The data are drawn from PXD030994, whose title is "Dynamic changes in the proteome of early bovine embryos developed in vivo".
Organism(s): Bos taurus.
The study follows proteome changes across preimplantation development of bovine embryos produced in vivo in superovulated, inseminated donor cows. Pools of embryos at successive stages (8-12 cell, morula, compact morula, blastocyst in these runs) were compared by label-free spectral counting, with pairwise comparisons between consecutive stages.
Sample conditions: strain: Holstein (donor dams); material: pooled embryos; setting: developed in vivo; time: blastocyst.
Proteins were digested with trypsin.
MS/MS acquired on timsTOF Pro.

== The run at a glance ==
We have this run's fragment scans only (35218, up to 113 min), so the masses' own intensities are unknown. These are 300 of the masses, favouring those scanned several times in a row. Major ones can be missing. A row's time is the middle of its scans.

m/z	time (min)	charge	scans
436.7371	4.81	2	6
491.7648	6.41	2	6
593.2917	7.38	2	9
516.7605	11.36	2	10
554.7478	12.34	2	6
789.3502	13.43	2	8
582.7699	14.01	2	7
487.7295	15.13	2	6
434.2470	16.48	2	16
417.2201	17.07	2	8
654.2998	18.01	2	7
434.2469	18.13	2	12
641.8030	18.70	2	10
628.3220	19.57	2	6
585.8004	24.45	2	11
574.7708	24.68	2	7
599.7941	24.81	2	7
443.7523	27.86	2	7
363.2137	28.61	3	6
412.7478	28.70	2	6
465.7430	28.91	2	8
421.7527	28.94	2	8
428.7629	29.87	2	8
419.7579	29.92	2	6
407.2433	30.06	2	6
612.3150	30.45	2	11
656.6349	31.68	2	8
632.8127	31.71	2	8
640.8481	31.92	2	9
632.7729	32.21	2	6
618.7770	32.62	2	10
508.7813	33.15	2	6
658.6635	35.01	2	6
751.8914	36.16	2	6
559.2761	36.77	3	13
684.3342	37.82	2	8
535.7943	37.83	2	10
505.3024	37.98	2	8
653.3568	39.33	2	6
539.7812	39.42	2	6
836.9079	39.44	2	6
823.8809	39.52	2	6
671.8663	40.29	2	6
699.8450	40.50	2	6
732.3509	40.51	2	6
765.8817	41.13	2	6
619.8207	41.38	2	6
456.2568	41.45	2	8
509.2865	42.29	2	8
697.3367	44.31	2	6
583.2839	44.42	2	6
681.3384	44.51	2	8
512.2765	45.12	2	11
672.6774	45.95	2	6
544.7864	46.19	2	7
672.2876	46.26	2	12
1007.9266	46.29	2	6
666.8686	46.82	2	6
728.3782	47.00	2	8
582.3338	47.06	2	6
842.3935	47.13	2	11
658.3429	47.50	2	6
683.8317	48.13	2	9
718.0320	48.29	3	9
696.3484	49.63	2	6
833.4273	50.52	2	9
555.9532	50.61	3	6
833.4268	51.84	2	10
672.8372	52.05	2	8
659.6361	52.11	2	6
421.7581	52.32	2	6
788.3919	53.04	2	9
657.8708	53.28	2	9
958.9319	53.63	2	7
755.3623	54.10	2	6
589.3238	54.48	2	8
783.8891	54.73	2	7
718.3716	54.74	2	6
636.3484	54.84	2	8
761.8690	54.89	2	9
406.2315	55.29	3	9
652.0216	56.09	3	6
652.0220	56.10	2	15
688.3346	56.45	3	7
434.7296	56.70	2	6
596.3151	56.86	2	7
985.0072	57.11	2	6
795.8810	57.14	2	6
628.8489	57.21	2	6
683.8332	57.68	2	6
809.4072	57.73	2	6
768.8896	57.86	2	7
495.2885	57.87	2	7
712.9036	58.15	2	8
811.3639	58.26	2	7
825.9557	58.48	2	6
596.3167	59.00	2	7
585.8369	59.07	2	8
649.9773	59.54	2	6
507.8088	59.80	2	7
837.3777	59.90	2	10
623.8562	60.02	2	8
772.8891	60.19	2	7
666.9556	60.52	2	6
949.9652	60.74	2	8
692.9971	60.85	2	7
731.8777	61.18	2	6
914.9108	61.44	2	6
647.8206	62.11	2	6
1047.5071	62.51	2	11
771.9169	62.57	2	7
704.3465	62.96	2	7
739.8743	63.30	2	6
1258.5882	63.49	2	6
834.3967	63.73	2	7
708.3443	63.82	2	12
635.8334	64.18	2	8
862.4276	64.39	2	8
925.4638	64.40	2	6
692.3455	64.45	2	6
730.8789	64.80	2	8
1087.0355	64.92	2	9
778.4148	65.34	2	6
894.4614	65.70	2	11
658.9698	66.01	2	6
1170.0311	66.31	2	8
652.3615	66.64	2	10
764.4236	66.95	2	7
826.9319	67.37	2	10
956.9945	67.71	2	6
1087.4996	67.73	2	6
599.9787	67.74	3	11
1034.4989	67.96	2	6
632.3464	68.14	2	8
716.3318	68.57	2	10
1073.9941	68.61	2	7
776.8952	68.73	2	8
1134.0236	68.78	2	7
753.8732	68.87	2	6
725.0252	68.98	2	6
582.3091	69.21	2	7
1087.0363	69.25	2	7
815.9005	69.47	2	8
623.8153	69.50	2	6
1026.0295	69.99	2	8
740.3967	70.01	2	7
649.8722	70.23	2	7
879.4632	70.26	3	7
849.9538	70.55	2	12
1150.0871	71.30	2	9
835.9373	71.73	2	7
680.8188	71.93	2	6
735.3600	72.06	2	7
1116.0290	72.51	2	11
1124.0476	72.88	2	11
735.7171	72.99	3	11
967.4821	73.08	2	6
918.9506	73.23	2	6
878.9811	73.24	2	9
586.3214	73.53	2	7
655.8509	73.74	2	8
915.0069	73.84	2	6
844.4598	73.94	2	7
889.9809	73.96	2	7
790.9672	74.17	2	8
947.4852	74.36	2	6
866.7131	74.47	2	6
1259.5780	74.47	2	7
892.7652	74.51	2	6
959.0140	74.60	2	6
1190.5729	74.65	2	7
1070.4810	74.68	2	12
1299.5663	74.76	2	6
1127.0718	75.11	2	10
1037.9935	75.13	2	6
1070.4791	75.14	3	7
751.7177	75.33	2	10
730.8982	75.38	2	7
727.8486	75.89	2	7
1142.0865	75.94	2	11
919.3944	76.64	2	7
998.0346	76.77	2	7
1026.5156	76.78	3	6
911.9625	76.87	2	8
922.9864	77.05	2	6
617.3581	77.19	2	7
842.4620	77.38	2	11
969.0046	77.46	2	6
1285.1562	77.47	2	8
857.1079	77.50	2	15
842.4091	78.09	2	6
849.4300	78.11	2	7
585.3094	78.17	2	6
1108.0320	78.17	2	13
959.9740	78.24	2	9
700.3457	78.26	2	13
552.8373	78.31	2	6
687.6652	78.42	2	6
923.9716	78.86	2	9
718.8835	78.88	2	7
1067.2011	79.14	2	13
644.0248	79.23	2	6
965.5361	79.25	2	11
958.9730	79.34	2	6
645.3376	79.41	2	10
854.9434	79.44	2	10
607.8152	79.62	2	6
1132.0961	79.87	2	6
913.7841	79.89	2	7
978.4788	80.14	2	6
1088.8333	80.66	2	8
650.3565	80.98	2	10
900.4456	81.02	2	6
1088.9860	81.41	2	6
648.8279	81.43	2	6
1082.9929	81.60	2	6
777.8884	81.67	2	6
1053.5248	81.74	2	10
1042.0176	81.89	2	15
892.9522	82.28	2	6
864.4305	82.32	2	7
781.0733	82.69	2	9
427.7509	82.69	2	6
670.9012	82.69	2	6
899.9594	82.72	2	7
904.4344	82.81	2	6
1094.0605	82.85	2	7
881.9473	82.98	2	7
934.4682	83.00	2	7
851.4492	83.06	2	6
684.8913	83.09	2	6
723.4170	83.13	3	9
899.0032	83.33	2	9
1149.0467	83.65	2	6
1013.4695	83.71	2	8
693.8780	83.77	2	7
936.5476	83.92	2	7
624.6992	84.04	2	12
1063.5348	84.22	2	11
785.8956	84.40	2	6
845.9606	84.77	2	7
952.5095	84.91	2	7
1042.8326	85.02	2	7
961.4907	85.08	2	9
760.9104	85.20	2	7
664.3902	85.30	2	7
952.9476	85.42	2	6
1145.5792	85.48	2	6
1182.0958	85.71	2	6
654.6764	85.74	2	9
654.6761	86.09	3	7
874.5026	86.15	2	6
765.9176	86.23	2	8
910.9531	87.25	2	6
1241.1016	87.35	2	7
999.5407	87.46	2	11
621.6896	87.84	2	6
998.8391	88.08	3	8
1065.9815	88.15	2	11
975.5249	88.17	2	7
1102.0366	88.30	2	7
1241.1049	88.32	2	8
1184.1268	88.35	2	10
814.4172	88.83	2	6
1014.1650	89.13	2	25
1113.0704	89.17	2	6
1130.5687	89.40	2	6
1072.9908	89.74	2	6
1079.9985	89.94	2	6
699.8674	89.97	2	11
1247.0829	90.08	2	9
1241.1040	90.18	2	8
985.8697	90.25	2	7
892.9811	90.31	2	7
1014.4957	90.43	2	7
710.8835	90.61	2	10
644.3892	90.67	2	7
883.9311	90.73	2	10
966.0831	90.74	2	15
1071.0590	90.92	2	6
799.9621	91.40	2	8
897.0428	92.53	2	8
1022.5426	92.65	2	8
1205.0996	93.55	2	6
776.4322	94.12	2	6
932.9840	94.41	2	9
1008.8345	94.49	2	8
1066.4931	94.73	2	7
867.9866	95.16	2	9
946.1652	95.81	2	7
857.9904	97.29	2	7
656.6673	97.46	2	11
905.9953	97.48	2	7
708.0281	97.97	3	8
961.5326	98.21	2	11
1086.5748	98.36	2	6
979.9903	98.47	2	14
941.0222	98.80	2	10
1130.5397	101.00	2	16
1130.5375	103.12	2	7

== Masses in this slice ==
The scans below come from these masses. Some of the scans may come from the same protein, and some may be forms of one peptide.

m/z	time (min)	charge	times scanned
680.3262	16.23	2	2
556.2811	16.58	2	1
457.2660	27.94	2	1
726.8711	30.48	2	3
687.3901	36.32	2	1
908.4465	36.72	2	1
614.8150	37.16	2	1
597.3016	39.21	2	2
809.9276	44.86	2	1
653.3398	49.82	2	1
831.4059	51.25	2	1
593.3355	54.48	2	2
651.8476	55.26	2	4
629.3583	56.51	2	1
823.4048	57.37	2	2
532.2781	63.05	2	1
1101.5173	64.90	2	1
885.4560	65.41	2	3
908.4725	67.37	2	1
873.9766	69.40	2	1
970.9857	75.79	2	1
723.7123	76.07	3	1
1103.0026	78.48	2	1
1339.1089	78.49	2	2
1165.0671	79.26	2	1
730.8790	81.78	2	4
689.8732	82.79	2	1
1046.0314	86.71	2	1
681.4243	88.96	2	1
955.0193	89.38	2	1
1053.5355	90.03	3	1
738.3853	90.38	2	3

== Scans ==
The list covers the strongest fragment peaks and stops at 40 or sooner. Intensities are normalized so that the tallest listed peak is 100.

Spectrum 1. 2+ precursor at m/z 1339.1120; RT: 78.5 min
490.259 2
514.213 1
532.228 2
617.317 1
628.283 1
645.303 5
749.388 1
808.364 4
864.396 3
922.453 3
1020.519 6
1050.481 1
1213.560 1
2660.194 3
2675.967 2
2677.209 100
Plausible peptides:
- LSSDEIYLVDSGGQYWDGTTDVTR - good
Source protein: Xaa-Pro aminopeptidase 2 (XPNPEP2, E1B735)
Annotated peaks: y4 at 490.259, b5-H2O at 514.213, b5 at 532.228, b6 at 645.303, y7 at 749.388, b7 at 808.364, y8 at 864.396, b9 at 1020.519, y9 at 1050.481, y10 at 1213.560, parent at 2677.209

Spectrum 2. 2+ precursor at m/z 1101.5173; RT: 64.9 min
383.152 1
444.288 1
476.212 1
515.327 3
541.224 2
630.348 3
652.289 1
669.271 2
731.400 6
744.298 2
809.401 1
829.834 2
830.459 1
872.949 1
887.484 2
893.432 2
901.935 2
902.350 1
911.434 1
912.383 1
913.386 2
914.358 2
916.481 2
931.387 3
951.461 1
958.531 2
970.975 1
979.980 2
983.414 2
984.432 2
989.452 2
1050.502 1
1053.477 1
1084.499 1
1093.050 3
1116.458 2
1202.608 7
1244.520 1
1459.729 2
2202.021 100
Plausible peptides:
- EDGVGQTGWADQAGVTDAGLVR - good
Source protein: Tankyrase 1 binding protein 1 (TNKS1BP1, A0A3Q1N4H7)
Annotated peaks: b4-H2O at 383.152, y4 at 444.288, y5 at 515.327, y6 at 630.348, b7-H2O at 669.271, y7 at 731.400, b8 at 744.298, y8 at 830.459, y17^2 at 872.949, y9 at 887.484, b9-H2O at 912.383, b9-NH3 at 913.386, y10 at 958.531, y20-NH3^2 at 970.975, b10-H2O at 983.414, b11 at 1116.458, b12 at 1244.520, parent at 2202.021

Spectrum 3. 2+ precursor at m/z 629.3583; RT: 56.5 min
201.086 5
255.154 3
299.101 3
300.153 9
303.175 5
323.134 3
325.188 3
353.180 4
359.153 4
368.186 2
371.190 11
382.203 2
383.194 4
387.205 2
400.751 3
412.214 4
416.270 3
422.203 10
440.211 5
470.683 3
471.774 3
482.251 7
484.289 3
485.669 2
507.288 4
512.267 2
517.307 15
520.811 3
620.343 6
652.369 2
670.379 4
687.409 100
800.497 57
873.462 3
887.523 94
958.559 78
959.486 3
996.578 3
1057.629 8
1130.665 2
Plausible peptides:
- EAVASLGLTLQR - firm
Source protein: Sad1 and UNC84 domain containing 2 (SUN2, F6PTU3)
Annotated peaks: b2 at 201.086, b3 at 300.153, y2 at 303.175, b4-H2O at 353.180, b4 at 371.190, y7^2 at 400.751, b5-H2O at 440.211, y4 at 517.307, y6-NH3 at 670.379, y6 at 687.409, y7 at 800.497, y8 at 887.523, y9 at 958.559, y10 at 1057.629

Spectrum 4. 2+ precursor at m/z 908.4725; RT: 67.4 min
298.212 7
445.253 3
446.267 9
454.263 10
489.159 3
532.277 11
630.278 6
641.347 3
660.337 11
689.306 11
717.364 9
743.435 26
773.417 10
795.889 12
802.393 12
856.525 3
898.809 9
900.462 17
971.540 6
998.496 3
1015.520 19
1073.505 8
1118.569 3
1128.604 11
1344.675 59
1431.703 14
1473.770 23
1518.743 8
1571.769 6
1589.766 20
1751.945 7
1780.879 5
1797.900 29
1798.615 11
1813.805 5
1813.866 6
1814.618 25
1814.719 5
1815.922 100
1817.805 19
Plausible peptides:
- IIASSPEM[+15.9949]DLPTVSALR - firm
Source protein: Pyrroline-5-carboxylate reductase 2 (PYCR2, Q17QJ7)
Annotated peaks: b3 at 298.212, y4 at 446.267, b5-H2O at 454.263, internal-PEM[+15.9949]D at 489.159, y7 at 743.435, y8 at 856.525, y9 at 971.540, b10 at 1073.505, y10 at 1118.569, y12 at 1344.675, y13 at 1431.703, y14 at 1518.743, y15-H2O at 1571.769, y15 at 1589.766
Looks chimeric with: VEDPTFLNQLQSGVNR/2 at m/z 908.96, with y5 at 532.277, y6 at 660.337, b6 at 689.306, y7 at 773.417, b7 at 802.393, y9 at 1015.520, y10 at 1128.604, y13 at 1473.770

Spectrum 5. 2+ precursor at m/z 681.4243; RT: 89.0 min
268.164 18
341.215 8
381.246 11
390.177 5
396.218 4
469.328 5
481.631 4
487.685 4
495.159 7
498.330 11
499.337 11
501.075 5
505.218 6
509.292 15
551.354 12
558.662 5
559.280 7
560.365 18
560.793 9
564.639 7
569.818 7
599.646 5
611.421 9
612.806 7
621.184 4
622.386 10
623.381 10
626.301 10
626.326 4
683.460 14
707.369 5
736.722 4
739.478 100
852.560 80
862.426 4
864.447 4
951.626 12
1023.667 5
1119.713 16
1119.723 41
Plausible peptides:
- LEPAVLGALPLLR - firm
Source protein: Leucine rich repeat containing 26 (LRRC26, A0AAA9TNC9)
Annotated peaks: internal-PAV at 268.164, internal-AVLG at 341.215, internal-PAVL at 381.246, y4 at 498.330, y11^2 at 560.365, y5 at 611.421, b6 at 623.381, y7 at 739.478, y8 at 852.560, y9 at 951.626, y11 at 1119.723

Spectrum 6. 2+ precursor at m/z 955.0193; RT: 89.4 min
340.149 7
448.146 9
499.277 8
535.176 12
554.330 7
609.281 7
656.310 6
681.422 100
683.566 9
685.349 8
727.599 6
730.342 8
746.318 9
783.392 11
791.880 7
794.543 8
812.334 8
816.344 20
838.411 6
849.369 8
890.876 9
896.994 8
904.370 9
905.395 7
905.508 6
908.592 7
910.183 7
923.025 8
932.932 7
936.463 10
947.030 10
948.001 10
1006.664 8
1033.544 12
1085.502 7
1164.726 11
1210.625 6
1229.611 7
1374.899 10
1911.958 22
Plausible peptides:
- SGQM[+15.9949]DPLASVILPPNLLK - good
Source protein: Adhesion G protein-coupled receptor G6 (ADGRG6, A0A3Q1MTZ4)
Annotated peaks: internal-GQM[+15.9949]D at 448.146, b5 at 535.176, y6 at 681.422, b8 at 816.344, parent-CH4SO^2 at 923.025, y9 at 1006.664, y11 at 1164.726, b12-H2O at 1210.625

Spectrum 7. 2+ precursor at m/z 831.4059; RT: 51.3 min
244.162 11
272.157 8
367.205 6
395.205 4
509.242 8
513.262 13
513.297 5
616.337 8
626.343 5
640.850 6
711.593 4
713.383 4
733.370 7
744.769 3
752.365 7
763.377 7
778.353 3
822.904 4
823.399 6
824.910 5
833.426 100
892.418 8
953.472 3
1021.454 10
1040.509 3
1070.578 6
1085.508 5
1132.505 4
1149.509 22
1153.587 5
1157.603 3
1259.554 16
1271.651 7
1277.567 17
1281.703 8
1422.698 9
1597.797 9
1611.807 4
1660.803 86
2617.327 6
Plausible peptides:
- TGLLQQEEM[+15.9949]EAQLR - firm
Source protein: Sad1 and UNC84 domain containing 2 (SUN2, F6PTU3)
Annotated peaks: a3 at 244.162, b3 at 272.157, b5 at 513.297, y5 at 616.337, y12^2 at 752.365, y6 at 763.377, parent-NH3^2 at 822.904, parent-NH3^2 13C at 823.399, y7 at 892.418, y8 at 1021.454, y9-CH4SO at 1085.508, y9 at 1149.509, y10-H2O at 1259.554, y10 at 1277.567

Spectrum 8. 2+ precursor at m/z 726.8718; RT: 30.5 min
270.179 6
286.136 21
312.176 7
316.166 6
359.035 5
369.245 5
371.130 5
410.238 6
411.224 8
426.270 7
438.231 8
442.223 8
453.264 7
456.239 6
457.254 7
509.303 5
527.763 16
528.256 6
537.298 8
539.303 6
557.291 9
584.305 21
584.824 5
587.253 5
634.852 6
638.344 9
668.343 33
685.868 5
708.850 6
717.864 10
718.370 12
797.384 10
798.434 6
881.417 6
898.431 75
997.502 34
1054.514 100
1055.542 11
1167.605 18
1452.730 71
Plausible peptides:
- EGVIGVTEEQVHR - firm
Source protein: Sad1 and UNC84 domain containing 2 (SUN2, F6PTU3)
Annotated peaks: internal-GVI at 270.179, b3 at 286.136, y2 at 312.176, internal-VIGV at 369.245, b5-H2O at 438.231, b5 at 456.239, y9^2 at 527.763, b6-H2O at 537.298, y4 at 539.303, y10^2 at 584.305, b7-H2O at 638.344, y5 at 668.343, parent-H2O^2 at 717.864, parent-H2O^2 13C at 718.370, y6 at 797.384, y7 at 898.431, y8 at 997.502, y9 at 1054.514, y10 at 1167.605, parent at 1452.730

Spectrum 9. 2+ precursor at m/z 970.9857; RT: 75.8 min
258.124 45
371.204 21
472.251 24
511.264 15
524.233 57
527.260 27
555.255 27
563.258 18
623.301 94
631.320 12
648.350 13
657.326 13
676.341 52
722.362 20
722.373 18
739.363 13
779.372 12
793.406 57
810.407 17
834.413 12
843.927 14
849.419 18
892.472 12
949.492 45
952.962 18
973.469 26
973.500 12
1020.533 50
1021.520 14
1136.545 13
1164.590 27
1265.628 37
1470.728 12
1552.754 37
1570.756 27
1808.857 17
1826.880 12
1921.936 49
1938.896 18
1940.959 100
Plausible peptides:
- AWITGFTGSAGVAVVTM[+15.9949]EK - firm
Source protein: Xaa-Pro aminopeptidase 2 (XPNPEP2, E1B735)
Annotated peaks: b2 at 258.124, b3 at 371.204, b4 at 472.251, b5-H2O at 511.264, y4 at 524.233, y5 at 623.301, b6 at 676.341, y6 at 722.373, y7 at 793.406, b8 at 834.413, y8 at 892.472, y9 at 949.492, y10 at 1020.533, y12 at 1164.590, y13 at 1265.628, y16-H2O at 1552.754, y16 at 1570.756, parent at 1940.959

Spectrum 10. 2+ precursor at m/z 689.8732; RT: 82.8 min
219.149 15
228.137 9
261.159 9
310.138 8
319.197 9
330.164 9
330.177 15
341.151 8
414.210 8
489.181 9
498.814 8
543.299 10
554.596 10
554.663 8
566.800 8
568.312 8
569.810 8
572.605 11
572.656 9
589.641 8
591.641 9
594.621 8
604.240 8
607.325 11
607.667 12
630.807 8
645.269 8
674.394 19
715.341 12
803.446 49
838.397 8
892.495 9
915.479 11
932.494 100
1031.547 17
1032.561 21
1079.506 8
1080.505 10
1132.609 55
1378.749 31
Plausible peptides:
- FVTVEELLETAK - good
Source protein: T-complex 11 like 1 (TCP11L1, A0A3Q1LT06)
Annotated peaks: a2 at 219.149, y3 at 319.197, internal-TVE at 330.164, b3-H2O at 330.177, y10^2 at 566.800, y7 at 803.446, y8-NH3 at 915.479, y8 at 932.494, y9 at 1031.547, y10 at 1132.609, parent at 1378.749

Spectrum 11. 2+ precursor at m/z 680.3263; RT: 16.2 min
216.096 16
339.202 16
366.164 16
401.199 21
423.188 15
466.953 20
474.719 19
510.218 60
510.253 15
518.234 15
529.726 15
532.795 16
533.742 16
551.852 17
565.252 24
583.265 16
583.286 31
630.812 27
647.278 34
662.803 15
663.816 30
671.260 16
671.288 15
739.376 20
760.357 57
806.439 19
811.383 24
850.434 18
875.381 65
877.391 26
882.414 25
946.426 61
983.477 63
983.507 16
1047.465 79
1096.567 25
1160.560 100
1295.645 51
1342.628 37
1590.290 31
Plausible peptides:
- AQLTADLHSM[+15.9949]EK - firm
Source protein: TACC3 protein (TACC3, A6QL93)
Annotated peaks: internal-LTAD at 401.199, y3 at 423.188, y4 at 510.218, b10-H2O^2 at 533.742, b6-NH3 at 583.265, y5 at 647.278, y6 at 760.357, y7-CH4SO at 811.383, b8 at 850.434, y7 at 875.381, y8 at 946.426, y9-CH4SO at 983.477, y9 at 1047.465, y10 at 1160.560

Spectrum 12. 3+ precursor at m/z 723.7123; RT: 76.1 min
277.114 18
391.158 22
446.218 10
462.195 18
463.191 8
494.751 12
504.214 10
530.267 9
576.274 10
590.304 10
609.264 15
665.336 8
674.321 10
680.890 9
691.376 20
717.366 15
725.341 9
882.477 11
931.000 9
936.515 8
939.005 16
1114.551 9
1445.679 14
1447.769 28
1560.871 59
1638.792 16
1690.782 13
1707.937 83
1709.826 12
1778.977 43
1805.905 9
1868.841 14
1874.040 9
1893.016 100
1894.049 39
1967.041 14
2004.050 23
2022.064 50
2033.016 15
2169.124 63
Plausible peptides:
- FENAFLSHVISQHQALLSK - good
Source protein: ATP synthase F(1) complex subunit alpha, mitochondrial (ATP5F1A, P19483)
Annotated peaks: b2 at 277.114, b3 at 391.158, b4 at 462.195, b5 at 609.264, y12^2 at 680.890, y14 at 1560.871, b14 at 1638.792, y15 at 1707.937, b15 at 1709.826, y16 at 1778.977, y17 at 1893.016, y18-H2O at 2004.050, y18 at 2022.064, parent at 2169.124

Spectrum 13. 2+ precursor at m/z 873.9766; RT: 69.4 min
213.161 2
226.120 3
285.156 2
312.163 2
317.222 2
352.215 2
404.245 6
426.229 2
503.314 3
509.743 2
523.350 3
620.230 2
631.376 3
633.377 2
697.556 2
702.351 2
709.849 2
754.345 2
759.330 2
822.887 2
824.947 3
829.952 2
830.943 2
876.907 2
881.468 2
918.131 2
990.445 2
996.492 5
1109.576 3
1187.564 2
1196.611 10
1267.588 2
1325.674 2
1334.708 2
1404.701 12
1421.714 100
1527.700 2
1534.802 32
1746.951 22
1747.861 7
Plausible peptides:
- VILPQSLDSYQVSVAK - firm
Source protein: Adhesion G protein-coupled receptor G6 (ADGRG6, A0A3Q1MTZ4)
Annotated peaks: b2 at 213.161, y3 at 317.222, y4 at 404.245, internal-LPQS at 426.229, y5 at 503.314, y6 at 631.376, y13-H2O^2 at 702.351, y8 at 881.468, y9 at 996.492, y10 at 1109.576, y11 at 1196.611, y13-NH3 at 1404.701, y13 at 1421.714, y14 at 1534.802, parent at 1746.951

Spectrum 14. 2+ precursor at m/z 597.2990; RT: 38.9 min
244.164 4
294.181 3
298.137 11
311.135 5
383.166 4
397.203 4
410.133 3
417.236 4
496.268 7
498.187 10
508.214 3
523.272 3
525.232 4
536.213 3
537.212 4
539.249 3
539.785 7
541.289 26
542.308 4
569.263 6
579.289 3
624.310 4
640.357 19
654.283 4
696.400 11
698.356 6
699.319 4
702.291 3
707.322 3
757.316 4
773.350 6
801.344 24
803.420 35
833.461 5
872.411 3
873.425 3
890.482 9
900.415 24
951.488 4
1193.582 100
Plausible peptides:
- DSTGHVGFVFK - firm
Source protein: Syndecan binding protein (SDCBP, A0AAA9SP21)
Annotated peaks: y2 at 294.181, internal-STGH at 383.166, y7^2 at 417.236, y9^2 at 496.268, b5 at 498.187, y10^2 at 539.785, b7 at 654.283, y6 at 696.400, a8 at 773.350, b8 at 801.344, y7 at 833.461, y8 at 890.482, b9 at 900.415, parent at 1193.582

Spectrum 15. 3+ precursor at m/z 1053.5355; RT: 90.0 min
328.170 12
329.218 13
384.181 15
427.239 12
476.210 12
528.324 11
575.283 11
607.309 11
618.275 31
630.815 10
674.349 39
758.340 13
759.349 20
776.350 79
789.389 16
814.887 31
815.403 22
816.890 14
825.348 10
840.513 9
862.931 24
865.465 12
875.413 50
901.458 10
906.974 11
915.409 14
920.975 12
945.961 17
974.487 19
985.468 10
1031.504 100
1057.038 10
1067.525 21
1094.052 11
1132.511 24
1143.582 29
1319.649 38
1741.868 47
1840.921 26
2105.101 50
Plausible peptides:
- SGLAM[+15.9949]VVNGSAEPSAQLLVSSIGVVGTAEENR - good
Source protein: D-dopachrome decarboxylase (DDT, A5PK65)
Annotated peaks: b5 at 476.210, b6 at 575.283, y12-H2O^2 at 607.309, y5 at 618.275, b7 at 674.349, y7-H2O at 758.340, y7 at 776.350, y8 at 875.413, b10-NH3 at 915.409, y9 at 974.487, b11-H2O at 985.468, y10 at 1031.504, b12 at 1132.511, b18 at 1741.868, b19 at 1840.921

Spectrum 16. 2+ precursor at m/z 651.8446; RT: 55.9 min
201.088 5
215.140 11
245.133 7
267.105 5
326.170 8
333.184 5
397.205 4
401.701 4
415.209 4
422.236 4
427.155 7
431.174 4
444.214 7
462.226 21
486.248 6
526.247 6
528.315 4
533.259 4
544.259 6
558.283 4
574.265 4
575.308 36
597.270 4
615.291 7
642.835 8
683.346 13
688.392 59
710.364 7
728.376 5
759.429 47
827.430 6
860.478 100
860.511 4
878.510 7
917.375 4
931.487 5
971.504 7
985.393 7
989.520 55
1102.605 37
Plausible peptides:
- AELETALLEGTR - firm
Source protein: Glypican-1 (GPC1, G3X745)
Annotated peaks: b2 at 201.088, y3 at 333.184, y4-H2O at 444.214, y4 at 462.226, b5-H2O at 526.247, b5 at 544.259, y5-NH3 at 558.283, y5 at 575.308, b6 at 615.291, parent-H2O^2 at 642.835, y6 at 688.392, b7-H2O at 710.364, b7 at 728.376, y7 at 759.429, y8 at 860.478, y9-H2O at 971.504, y9 at 989.520, y10 at 1102.605

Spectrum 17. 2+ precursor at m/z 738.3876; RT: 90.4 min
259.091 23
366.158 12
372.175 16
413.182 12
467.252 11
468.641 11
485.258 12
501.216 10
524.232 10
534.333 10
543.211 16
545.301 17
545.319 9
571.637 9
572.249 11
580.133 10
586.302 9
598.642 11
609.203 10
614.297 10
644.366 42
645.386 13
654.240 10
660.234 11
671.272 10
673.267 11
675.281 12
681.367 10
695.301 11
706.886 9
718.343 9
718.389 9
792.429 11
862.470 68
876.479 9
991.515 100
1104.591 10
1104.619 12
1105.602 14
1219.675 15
Plausible peptides:
- EEIIEAFVQELR - firm
Source protein: Vasodilator-stimulated phosphoprotein (VASP, Q2TA49)
Annotated peaks: b2 at 259.091, b3 at 372.175, b4-H2O at 467.252, b4 at 485.258, y4 at 545.301, a5 at 586.302, b5 at 614.297, y5 at 644.366, y7 at 862.470, y8 at 991.515, y9 at 1104.591, y9 13C at 1105.602

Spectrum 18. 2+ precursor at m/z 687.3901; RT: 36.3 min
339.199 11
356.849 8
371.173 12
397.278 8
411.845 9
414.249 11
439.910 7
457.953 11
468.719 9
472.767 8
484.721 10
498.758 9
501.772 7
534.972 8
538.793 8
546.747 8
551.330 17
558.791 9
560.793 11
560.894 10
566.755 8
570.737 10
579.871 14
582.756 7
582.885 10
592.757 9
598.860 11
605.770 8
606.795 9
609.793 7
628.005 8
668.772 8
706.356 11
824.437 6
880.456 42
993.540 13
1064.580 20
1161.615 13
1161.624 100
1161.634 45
Plausible peptides:
- LVPALGSGGAHGPLK - good
Source protein: Ribosomal RNA processing 1B (RRP1B, E1BKN1)
Annotated peaks: internal-PALG at 339.199, y5 at 551.330, y10 at 880.456, y11 at 993.540, y12 at 1064.580, y13 at 1161.634

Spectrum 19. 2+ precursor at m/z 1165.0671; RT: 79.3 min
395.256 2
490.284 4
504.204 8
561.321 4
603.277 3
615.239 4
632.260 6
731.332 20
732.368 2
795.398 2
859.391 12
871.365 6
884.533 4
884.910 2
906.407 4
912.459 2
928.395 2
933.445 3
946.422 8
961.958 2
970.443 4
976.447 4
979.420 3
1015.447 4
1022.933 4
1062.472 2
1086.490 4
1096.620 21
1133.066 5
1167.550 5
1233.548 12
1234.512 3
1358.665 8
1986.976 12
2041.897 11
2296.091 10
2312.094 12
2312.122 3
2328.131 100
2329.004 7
Plausible peptides:
- DQM[+15.9949]LQVQSSAEPDPLLATLEK - good
Source protein: Protein phosphatase 6 regulatory subunit 3 (PPP6R3, A0A3Q1MMR9)
Annotated peaks: y4 at 490.284, b4 at 504.204, y5 at 561.321, b5-NH3 at 615.239, b5 at 632.260, b6 at 731.332, b7-CH4SO at 795.398, b7 at 859.391, y8 at 884.533, b8-H2O at 928.395, b8 at 946.422, b9-H2O at 1015.447, b10-H2O at 1086.490, y10 at 1096.620, b11 at 1233.548

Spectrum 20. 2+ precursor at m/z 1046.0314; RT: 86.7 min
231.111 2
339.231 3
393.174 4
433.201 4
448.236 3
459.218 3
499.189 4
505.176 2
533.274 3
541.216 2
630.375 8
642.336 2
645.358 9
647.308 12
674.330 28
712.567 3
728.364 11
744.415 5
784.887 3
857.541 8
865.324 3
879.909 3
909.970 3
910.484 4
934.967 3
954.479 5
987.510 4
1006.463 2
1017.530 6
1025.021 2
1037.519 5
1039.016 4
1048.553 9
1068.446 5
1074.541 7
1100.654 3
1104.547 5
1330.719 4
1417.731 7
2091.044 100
Plausible peptides:
- GVFEVIVDQSPFVPEETAK - good
Source protein: Ribosomal RNA processing 1B (RRP1B, E1BKN1)
Annotated peaks: b4 at 433.201, y4 at 448.236, b6 at 645.358, y6 at 674.330, b7 at 744.415, b9 at 987.510, y9 at 1017.530, parent-NH3^2 at 1037.519, b10 at 1074.541, y10 at 1104.547, b13 at 1417.731, parent at 2091.044

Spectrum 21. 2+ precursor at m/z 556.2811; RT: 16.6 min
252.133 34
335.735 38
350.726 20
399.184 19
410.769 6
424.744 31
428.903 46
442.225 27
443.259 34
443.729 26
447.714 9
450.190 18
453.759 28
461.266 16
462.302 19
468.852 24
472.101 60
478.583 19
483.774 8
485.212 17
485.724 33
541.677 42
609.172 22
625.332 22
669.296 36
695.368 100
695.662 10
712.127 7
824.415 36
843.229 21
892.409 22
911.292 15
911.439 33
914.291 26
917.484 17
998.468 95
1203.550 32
Plausible peptides:
- LSSEAYSQVK - firm
Source protein: tRNA (cytosine(34)-C(5))-methyltransferase (NSUN2, A0AAA9SZ98)
Annotated peaks: b4-H2O at 399.184, y4-H2O at 443.259, y8-NH3^2 at 447.714, y4 at 461.266, y6 at 695.368, y7 at 824.415, y8 at 911.439, y9 at 998.468

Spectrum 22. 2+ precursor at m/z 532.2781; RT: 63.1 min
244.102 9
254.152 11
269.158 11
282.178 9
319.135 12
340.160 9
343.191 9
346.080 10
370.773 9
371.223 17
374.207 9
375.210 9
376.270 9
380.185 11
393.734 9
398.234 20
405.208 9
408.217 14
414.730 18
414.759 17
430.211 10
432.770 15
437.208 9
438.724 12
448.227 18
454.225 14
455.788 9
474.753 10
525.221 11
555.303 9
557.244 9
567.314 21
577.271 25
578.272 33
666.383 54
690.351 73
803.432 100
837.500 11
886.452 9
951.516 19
Plausible peptides:
- LM[+15.9949]LLESWR - firm
Source protein: Crooked neck-like protein 1 (CRNKL1, F1MZT2)
Annotated peaks: b3 at 374.207, y3-H2O at 430.211, y3 at 448.227, y4 at 577.271, y5 at 690.351, y6 at 803.432

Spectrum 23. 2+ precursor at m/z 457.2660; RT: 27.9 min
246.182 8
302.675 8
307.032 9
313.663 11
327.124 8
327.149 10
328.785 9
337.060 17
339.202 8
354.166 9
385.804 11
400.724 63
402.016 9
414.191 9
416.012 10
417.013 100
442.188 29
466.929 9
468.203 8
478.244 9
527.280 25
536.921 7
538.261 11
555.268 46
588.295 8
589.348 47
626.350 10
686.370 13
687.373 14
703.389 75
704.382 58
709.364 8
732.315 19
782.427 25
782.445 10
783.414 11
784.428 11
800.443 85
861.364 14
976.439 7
Plausible peptides:
- LPNTELVK - firm
Source protein: Ovarian and testicular apolipoprotein N (ApoN, Q68RU0)
Annotated peaks: y2 at 246.182, y7^2 at 400.724, internal-PNTE at 442.188, b5 at 555.268, y5 at 589.348, y6-NH3 at 686.370, y6 at 703.389, y7-H2O at 782.427, y7-NH3 at 783.414, y7 at 800.443

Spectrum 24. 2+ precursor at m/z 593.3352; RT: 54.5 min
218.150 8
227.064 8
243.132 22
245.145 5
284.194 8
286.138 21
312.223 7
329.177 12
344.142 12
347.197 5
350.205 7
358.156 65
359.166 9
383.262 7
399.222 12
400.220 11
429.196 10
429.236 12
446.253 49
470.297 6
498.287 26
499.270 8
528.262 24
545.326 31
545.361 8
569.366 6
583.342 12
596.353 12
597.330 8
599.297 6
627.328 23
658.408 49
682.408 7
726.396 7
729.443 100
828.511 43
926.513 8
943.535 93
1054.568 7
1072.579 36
Plausible peptides:
- LEDVALVVEAK - firm
Source protein: Xaa-Pro aminopeptidase 2 (XPNPEP2, E1B735)
Annotated peaks: y2 at 218.150, b2 at 243.132, internal-VAL at 284.194, internal-DVA at 286.138, internal-LVV at 312.223, y3-H2O at 329.177, internal-EDV at 344.142, b3 at 358.156, internal-VALV at 383.262, internal-DVAL at 399.222, y4-NH3 at 429.236, y4 at 446.253, b5 at 528.262, y5 at 545.326, y6 at 658.408, y7 at 729.443, y8 at 828.511, y9-NH3 at 926.513, y9 at 943.535, y10-H2O at 1054.568, y10 at 1072.579

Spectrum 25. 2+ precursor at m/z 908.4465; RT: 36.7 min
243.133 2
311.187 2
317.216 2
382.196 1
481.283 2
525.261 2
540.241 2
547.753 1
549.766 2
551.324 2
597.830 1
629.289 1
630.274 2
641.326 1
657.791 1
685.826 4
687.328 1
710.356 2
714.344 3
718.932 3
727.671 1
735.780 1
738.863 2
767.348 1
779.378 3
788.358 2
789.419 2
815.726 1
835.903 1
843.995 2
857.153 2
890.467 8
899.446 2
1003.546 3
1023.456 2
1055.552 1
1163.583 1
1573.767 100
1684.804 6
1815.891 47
Plausible peptides:
- LEPGQQC[+57.0215]LTTHAYIGK - firm
Source protein: Lymphocyte antigen 6 complex locus protein G6c (LY6G6C, A0JNL5)
Annotated peaks: b2 at 243.133, y3 at 317.216, b5 at 525.261, y12^2 at 710.356, y13^2 at 738.863, y7 at 789.419, y8 at 890.467, parent-H2O^2 at 899.446, y9 at 1003.546, y10 at 1163.583, y14 at 1573.767, y15-H2O at 1684.804, parent at 1815.891

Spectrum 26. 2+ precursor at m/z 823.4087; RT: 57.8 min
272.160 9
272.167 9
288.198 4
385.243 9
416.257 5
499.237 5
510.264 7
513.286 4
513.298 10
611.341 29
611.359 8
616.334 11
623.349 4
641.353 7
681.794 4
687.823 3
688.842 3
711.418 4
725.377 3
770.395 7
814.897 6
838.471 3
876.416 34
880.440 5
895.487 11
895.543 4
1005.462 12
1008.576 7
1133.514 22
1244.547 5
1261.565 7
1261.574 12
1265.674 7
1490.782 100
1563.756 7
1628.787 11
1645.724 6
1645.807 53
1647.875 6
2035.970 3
Against scan 7, the neutral mass is about 15.99 Da lighter. The peaks in common include that scan's b3, b5 and y5. Shifted by that mass: scan 7's y7 to 876.416, y8 to 1005.462, y9 to 1133.514, y10 to 1261.574.
Plausible peptides:
- TGLLQQEEMEAQLR - firm
Source protein: Sad1 and UNC84 domain containing 2 (SUN2, F6PTU3)
Annotated peaks: b3 at 272.160, y2 at 288.198, b4 at 385.243, y3 at 416.257, b5 at 513.298, y5 at 616.334, b6-H2O at 623.349, b6 at 641.353, y11^2 at 687.823, b7 at 770.395, parent-NH3^2 at 814.897, y7 at 876.416, y8 at 1005.462, y9 at 1133.514, y10-NH3 at 1244.547, y10 at 1261.574, parent at 1645.807
Looks chimeric with: GVPQGAELGQVPLEPR/2 at m/z 823.94, with y2 at 272.167, b6 at 510.264, y5 at 611.341, y7 at 838.471, y8 at 895.487, y9 at 1008.576, y12 at 1265.674, y14 at 1490.782

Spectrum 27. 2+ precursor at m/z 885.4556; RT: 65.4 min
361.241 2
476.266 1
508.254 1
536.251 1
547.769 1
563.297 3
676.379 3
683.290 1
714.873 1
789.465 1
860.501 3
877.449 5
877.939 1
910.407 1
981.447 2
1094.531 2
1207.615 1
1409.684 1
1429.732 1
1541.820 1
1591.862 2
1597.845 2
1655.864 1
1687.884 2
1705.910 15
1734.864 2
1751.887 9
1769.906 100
Plausible peptides:
- NGGLGHM[+15.9949]NIALLSDLTK - firm
Source protein: Thioredoxin-dependent peroxide reductase, mitochondrial (PRDX3, P35705)
Annotated peaks: y3 at 361.241, y4 at 476.266, a6 at 508.254, b6 at 536.251, b11^2 at 547.769, y5 at 563.297, y6 at 676.379, b7 at 683.290, y13^2 at 714.873, y7 at 789.465, y8 at 860.501, b9 at 910.407, b10 at 981.447, b11 at 1094.531, b12 at 1207.615, y14 at 1541.820, y16-CH4SO at 1591.862, y16 at 1655.864, parent at 1769.906

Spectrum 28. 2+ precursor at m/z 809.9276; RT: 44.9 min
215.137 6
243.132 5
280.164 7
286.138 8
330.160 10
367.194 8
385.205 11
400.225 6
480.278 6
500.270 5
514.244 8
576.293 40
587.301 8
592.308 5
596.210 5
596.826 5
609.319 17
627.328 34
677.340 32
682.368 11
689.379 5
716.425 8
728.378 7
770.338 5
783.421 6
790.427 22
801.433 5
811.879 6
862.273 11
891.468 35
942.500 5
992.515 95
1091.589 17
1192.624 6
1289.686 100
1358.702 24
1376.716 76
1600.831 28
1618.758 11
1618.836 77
Plausible peptides:
- LESPTVTTLTPTSSGK - firm
Source protein: Pyrroline-5-carboxylate reductase 2 (PYCR2, Q17QJ7)
Annotated peaks: a2 at 215.137, b2 at 243.132, internal-SPT at 286.138, b3 at 330.160, internal-SPTV at 385.205, internal-PTVTT at 500.270, y6 at 576.293, y12^2 at 596.826, b6-H2O at 609.319, b6 at 627.328, y7 at 677.340, b7 at 728.378, y8 at 790.427, y9 at 891.468, b9 at 942.500, y10 at 992.515, y11 at 1091.589, y12 at 1192.624, y13 at 1289.686, y14-H2O at 1358.702, y14 at 1376.716, parent at 1618.836

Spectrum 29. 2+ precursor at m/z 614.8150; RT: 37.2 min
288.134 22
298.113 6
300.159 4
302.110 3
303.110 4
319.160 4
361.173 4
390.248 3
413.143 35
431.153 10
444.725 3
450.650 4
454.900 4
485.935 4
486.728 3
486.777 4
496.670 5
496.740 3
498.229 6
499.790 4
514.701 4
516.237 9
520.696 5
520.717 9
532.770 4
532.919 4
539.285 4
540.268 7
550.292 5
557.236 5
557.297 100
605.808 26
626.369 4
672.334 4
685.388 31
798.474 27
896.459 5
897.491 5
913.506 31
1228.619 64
Plausible peptides:
- EWDLKPVADR - firm
Source protein: Delta-1-pyrroline-5-carboxylate dehydrogenase, mitochondrial (ALDH4A1, A7YWE4)
Annotated peaks: a2 at 288.134, b2-H2O at 298.113, internal-WD at 302.110, y3 at 361.173, b3-H2O at 413.143, b3 at 431.153, y5-H2O at 539.285, y5-NH3 at 540.268, y9^2 at 550.292, y5 at 557.297, parent-H2O^2 at 605.808, b5 at 672.334, y6 at 685.388, y7 at 798.474, y8-NH3 at 896.459, y8 at 913.506, parent at 1228.619

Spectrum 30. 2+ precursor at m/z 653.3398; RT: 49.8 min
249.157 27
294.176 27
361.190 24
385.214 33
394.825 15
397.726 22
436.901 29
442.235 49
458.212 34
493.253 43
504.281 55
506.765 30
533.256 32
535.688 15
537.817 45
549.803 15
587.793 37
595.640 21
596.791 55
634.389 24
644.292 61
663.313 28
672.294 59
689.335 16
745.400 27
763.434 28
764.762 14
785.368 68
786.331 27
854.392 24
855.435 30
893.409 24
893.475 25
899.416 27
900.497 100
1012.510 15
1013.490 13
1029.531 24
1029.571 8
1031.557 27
Plausible peptides:
- LYEHEINLFK - firm
Source protein: CCAAT/enhancer-binding protein zeta (CEBPZ, F1MHM7)
Annotated peaks: a2 at 249.157, y2 at 294.176, y7-NH3^2 at 442.235, y4-NH3 at 504.281, b8^2 at 506.765, y9-H2O^2 at 587.793, y9^2 at 596.791, y5 at 634.389, b5 at 672.294, y6 at 763.434, b6 at 785.368, b7 at 899.416, y7 at 900.497, b8 at 1012.510, y8 at 1029.531

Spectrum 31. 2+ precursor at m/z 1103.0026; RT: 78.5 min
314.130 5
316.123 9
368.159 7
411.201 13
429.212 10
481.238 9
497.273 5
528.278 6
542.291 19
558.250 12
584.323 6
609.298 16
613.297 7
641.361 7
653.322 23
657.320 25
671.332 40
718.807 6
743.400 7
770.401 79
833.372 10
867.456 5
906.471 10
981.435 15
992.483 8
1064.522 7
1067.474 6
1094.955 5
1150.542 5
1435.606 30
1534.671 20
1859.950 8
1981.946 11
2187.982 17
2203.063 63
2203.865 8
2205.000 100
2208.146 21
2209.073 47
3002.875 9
Plausible peptides:
- EWLIEVPGNADPM[+15.9949]EDQFAK - good
Source protein: Ribosome biogenesis regulatory protein homolog (RRS1, Q2KIH4)
Annotated peaks: b2 at 316.123, b3-H2O at 411.201, b3 at 429.212, b4 at 542.291, b5-H2O at 653.322, b5 at 671.332, b6 at 770.401, b7 at 867.456, b8-H2O at 906.471, y8 at 981.435, y13 at 1435.606, y14 at 1534.671, parent at 2205.000

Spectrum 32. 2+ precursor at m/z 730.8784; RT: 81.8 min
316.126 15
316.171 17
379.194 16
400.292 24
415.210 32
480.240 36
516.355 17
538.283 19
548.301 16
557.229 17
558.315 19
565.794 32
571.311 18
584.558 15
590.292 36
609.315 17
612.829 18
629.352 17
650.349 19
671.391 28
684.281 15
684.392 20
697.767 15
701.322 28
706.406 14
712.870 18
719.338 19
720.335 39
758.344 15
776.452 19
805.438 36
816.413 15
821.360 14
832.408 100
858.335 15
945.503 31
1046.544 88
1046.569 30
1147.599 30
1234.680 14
Plausible peptides:
- AELTTLLEQWEK - firm
Source protein: DDB1- and CUL4-associated factor 1 (DCAF1, A0A3Q1LW88)
Annotated peaks: y9-NH3^2 at 565.794, y4 at 590.292, b6 at 629.352, y5-H2O at 701.322, y5 at 719.338, y6 at 832.408, y7 at 945.503, y8 at 1046.544, y9 at 1147.599

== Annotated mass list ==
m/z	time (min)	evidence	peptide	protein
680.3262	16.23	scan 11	AQLTADLHSM[+15.9949]EK	TACC3
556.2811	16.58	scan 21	LSSEAYSQVK	NSUN2
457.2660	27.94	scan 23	LPNTELVK	ApoN
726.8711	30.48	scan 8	EGVIGVTEEQVHR	SUN2
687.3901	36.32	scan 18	LVPALGSGGAHGPLK	RRP1B
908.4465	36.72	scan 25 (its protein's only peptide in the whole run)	LEPGQQC[+57.0215]LTTHAYIGK	LY6G6C (rests on one peptide)
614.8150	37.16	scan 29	EWDLKPVADR	ALDH4A1
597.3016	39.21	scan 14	DSTGHVGFVFK	SDCBP
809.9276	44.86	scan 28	LESPTVTTLTPTSSGK	PYCR2
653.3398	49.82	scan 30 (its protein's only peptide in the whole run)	LYEHEINLFK	CEBPZ (rests on one peptide)
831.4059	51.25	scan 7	TGLLQQEEM[+15.9949]EAQLR	SUN2
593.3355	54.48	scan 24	LEDVALVVEAK	XPNPEP2
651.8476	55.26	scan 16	AELETALLEGTR	GPC1
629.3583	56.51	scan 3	EAVASLGLTLQR	SUN2
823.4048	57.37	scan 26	TGLLQQEEMEAQLR	SUN2
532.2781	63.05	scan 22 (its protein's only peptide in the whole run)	LM[+15.9949]LLESWR	CRNKL1 (rests on one peptide)
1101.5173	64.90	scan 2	EDGVGQTGWADQAGVTDAGLVR	TNKS1BP1
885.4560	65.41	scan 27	NGGLGHM[+15.9949]NIALLSDLTK	PRDX3
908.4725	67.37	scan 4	IIASSPEM[+15.9949]DLPTVSALR	PYCR2
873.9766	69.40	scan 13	VILPQSLDSYQVSVAK	ADGRG6
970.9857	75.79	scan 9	AWITGFTGSAGVAVVTM[+15.9949]EK	XPNPEP2
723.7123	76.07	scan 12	FENAFLSHVISQHQALLSK	ATP5F1A
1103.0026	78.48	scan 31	EWLIEVPGNADPM[+15.9949]EDQFAK	RRS1
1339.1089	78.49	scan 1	LSSDEIYLVDSGGQYWDGTTDVTR	XPNPEP2
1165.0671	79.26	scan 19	DQM[+15.9949]LQVQSSAEPDPLLATLEK	PPP6R3
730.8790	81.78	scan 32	AELTTLLEQWEK	DCAF1
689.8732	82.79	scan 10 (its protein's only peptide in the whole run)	FVTVEELLETAK	TCP11L1 (rests on one peptide)
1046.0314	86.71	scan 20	GVFEVIVDQSPFVPEETAK	RRP1B
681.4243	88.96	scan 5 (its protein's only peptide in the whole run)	LEPAVLGALPLLR	LRRC26 (rests on one peptide)
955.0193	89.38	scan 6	SGQM[+15.9949]DPLASVILPPNLLK	ADGRG6
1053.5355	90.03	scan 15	SGLAM[+15.9949]VVNGSAEPSAQLLVSSIGVVGTAEENR	DDT
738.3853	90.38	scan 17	EEIIEAFVQELR	VASP

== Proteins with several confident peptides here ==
- Scans 1, 9 and 24: 3 peptides of Xaa-Pro aminopeptidase 2 (XPNPEP2, E1B735). These scans cover residues 89-107, 440-463 and 567-577 of its 673 residues.
- Scans 3, 7, 8 and 26: 3 peptides of Sad1 and UNC84 domain containing 2 (SUN2, F6PTU3). These scans cover residues 581-594 and 614-638 of its 825 residues.
- Scans 4 and 28: 2 peptides of Pyrroline-5-carboxylate reductase 2 (PYCR2, Q17QJ7). These scans cover residues 30-46 and 292-307 of its 320 residues.
- Scans 6 and 13: 2 peptides of Adhesion G protein-coupled receptor G6 (ADGRG6, A0A3Q1MTZ4). These scans cover residues 157-172 and 713-730 of its 1249 residues.
- Scans 18 and 20: 2 peptides of Ribosomal RNA processing 1B (RRP1B, E1BKN1). These scans cover residues 215-233 and 599-613 of its 737 residues.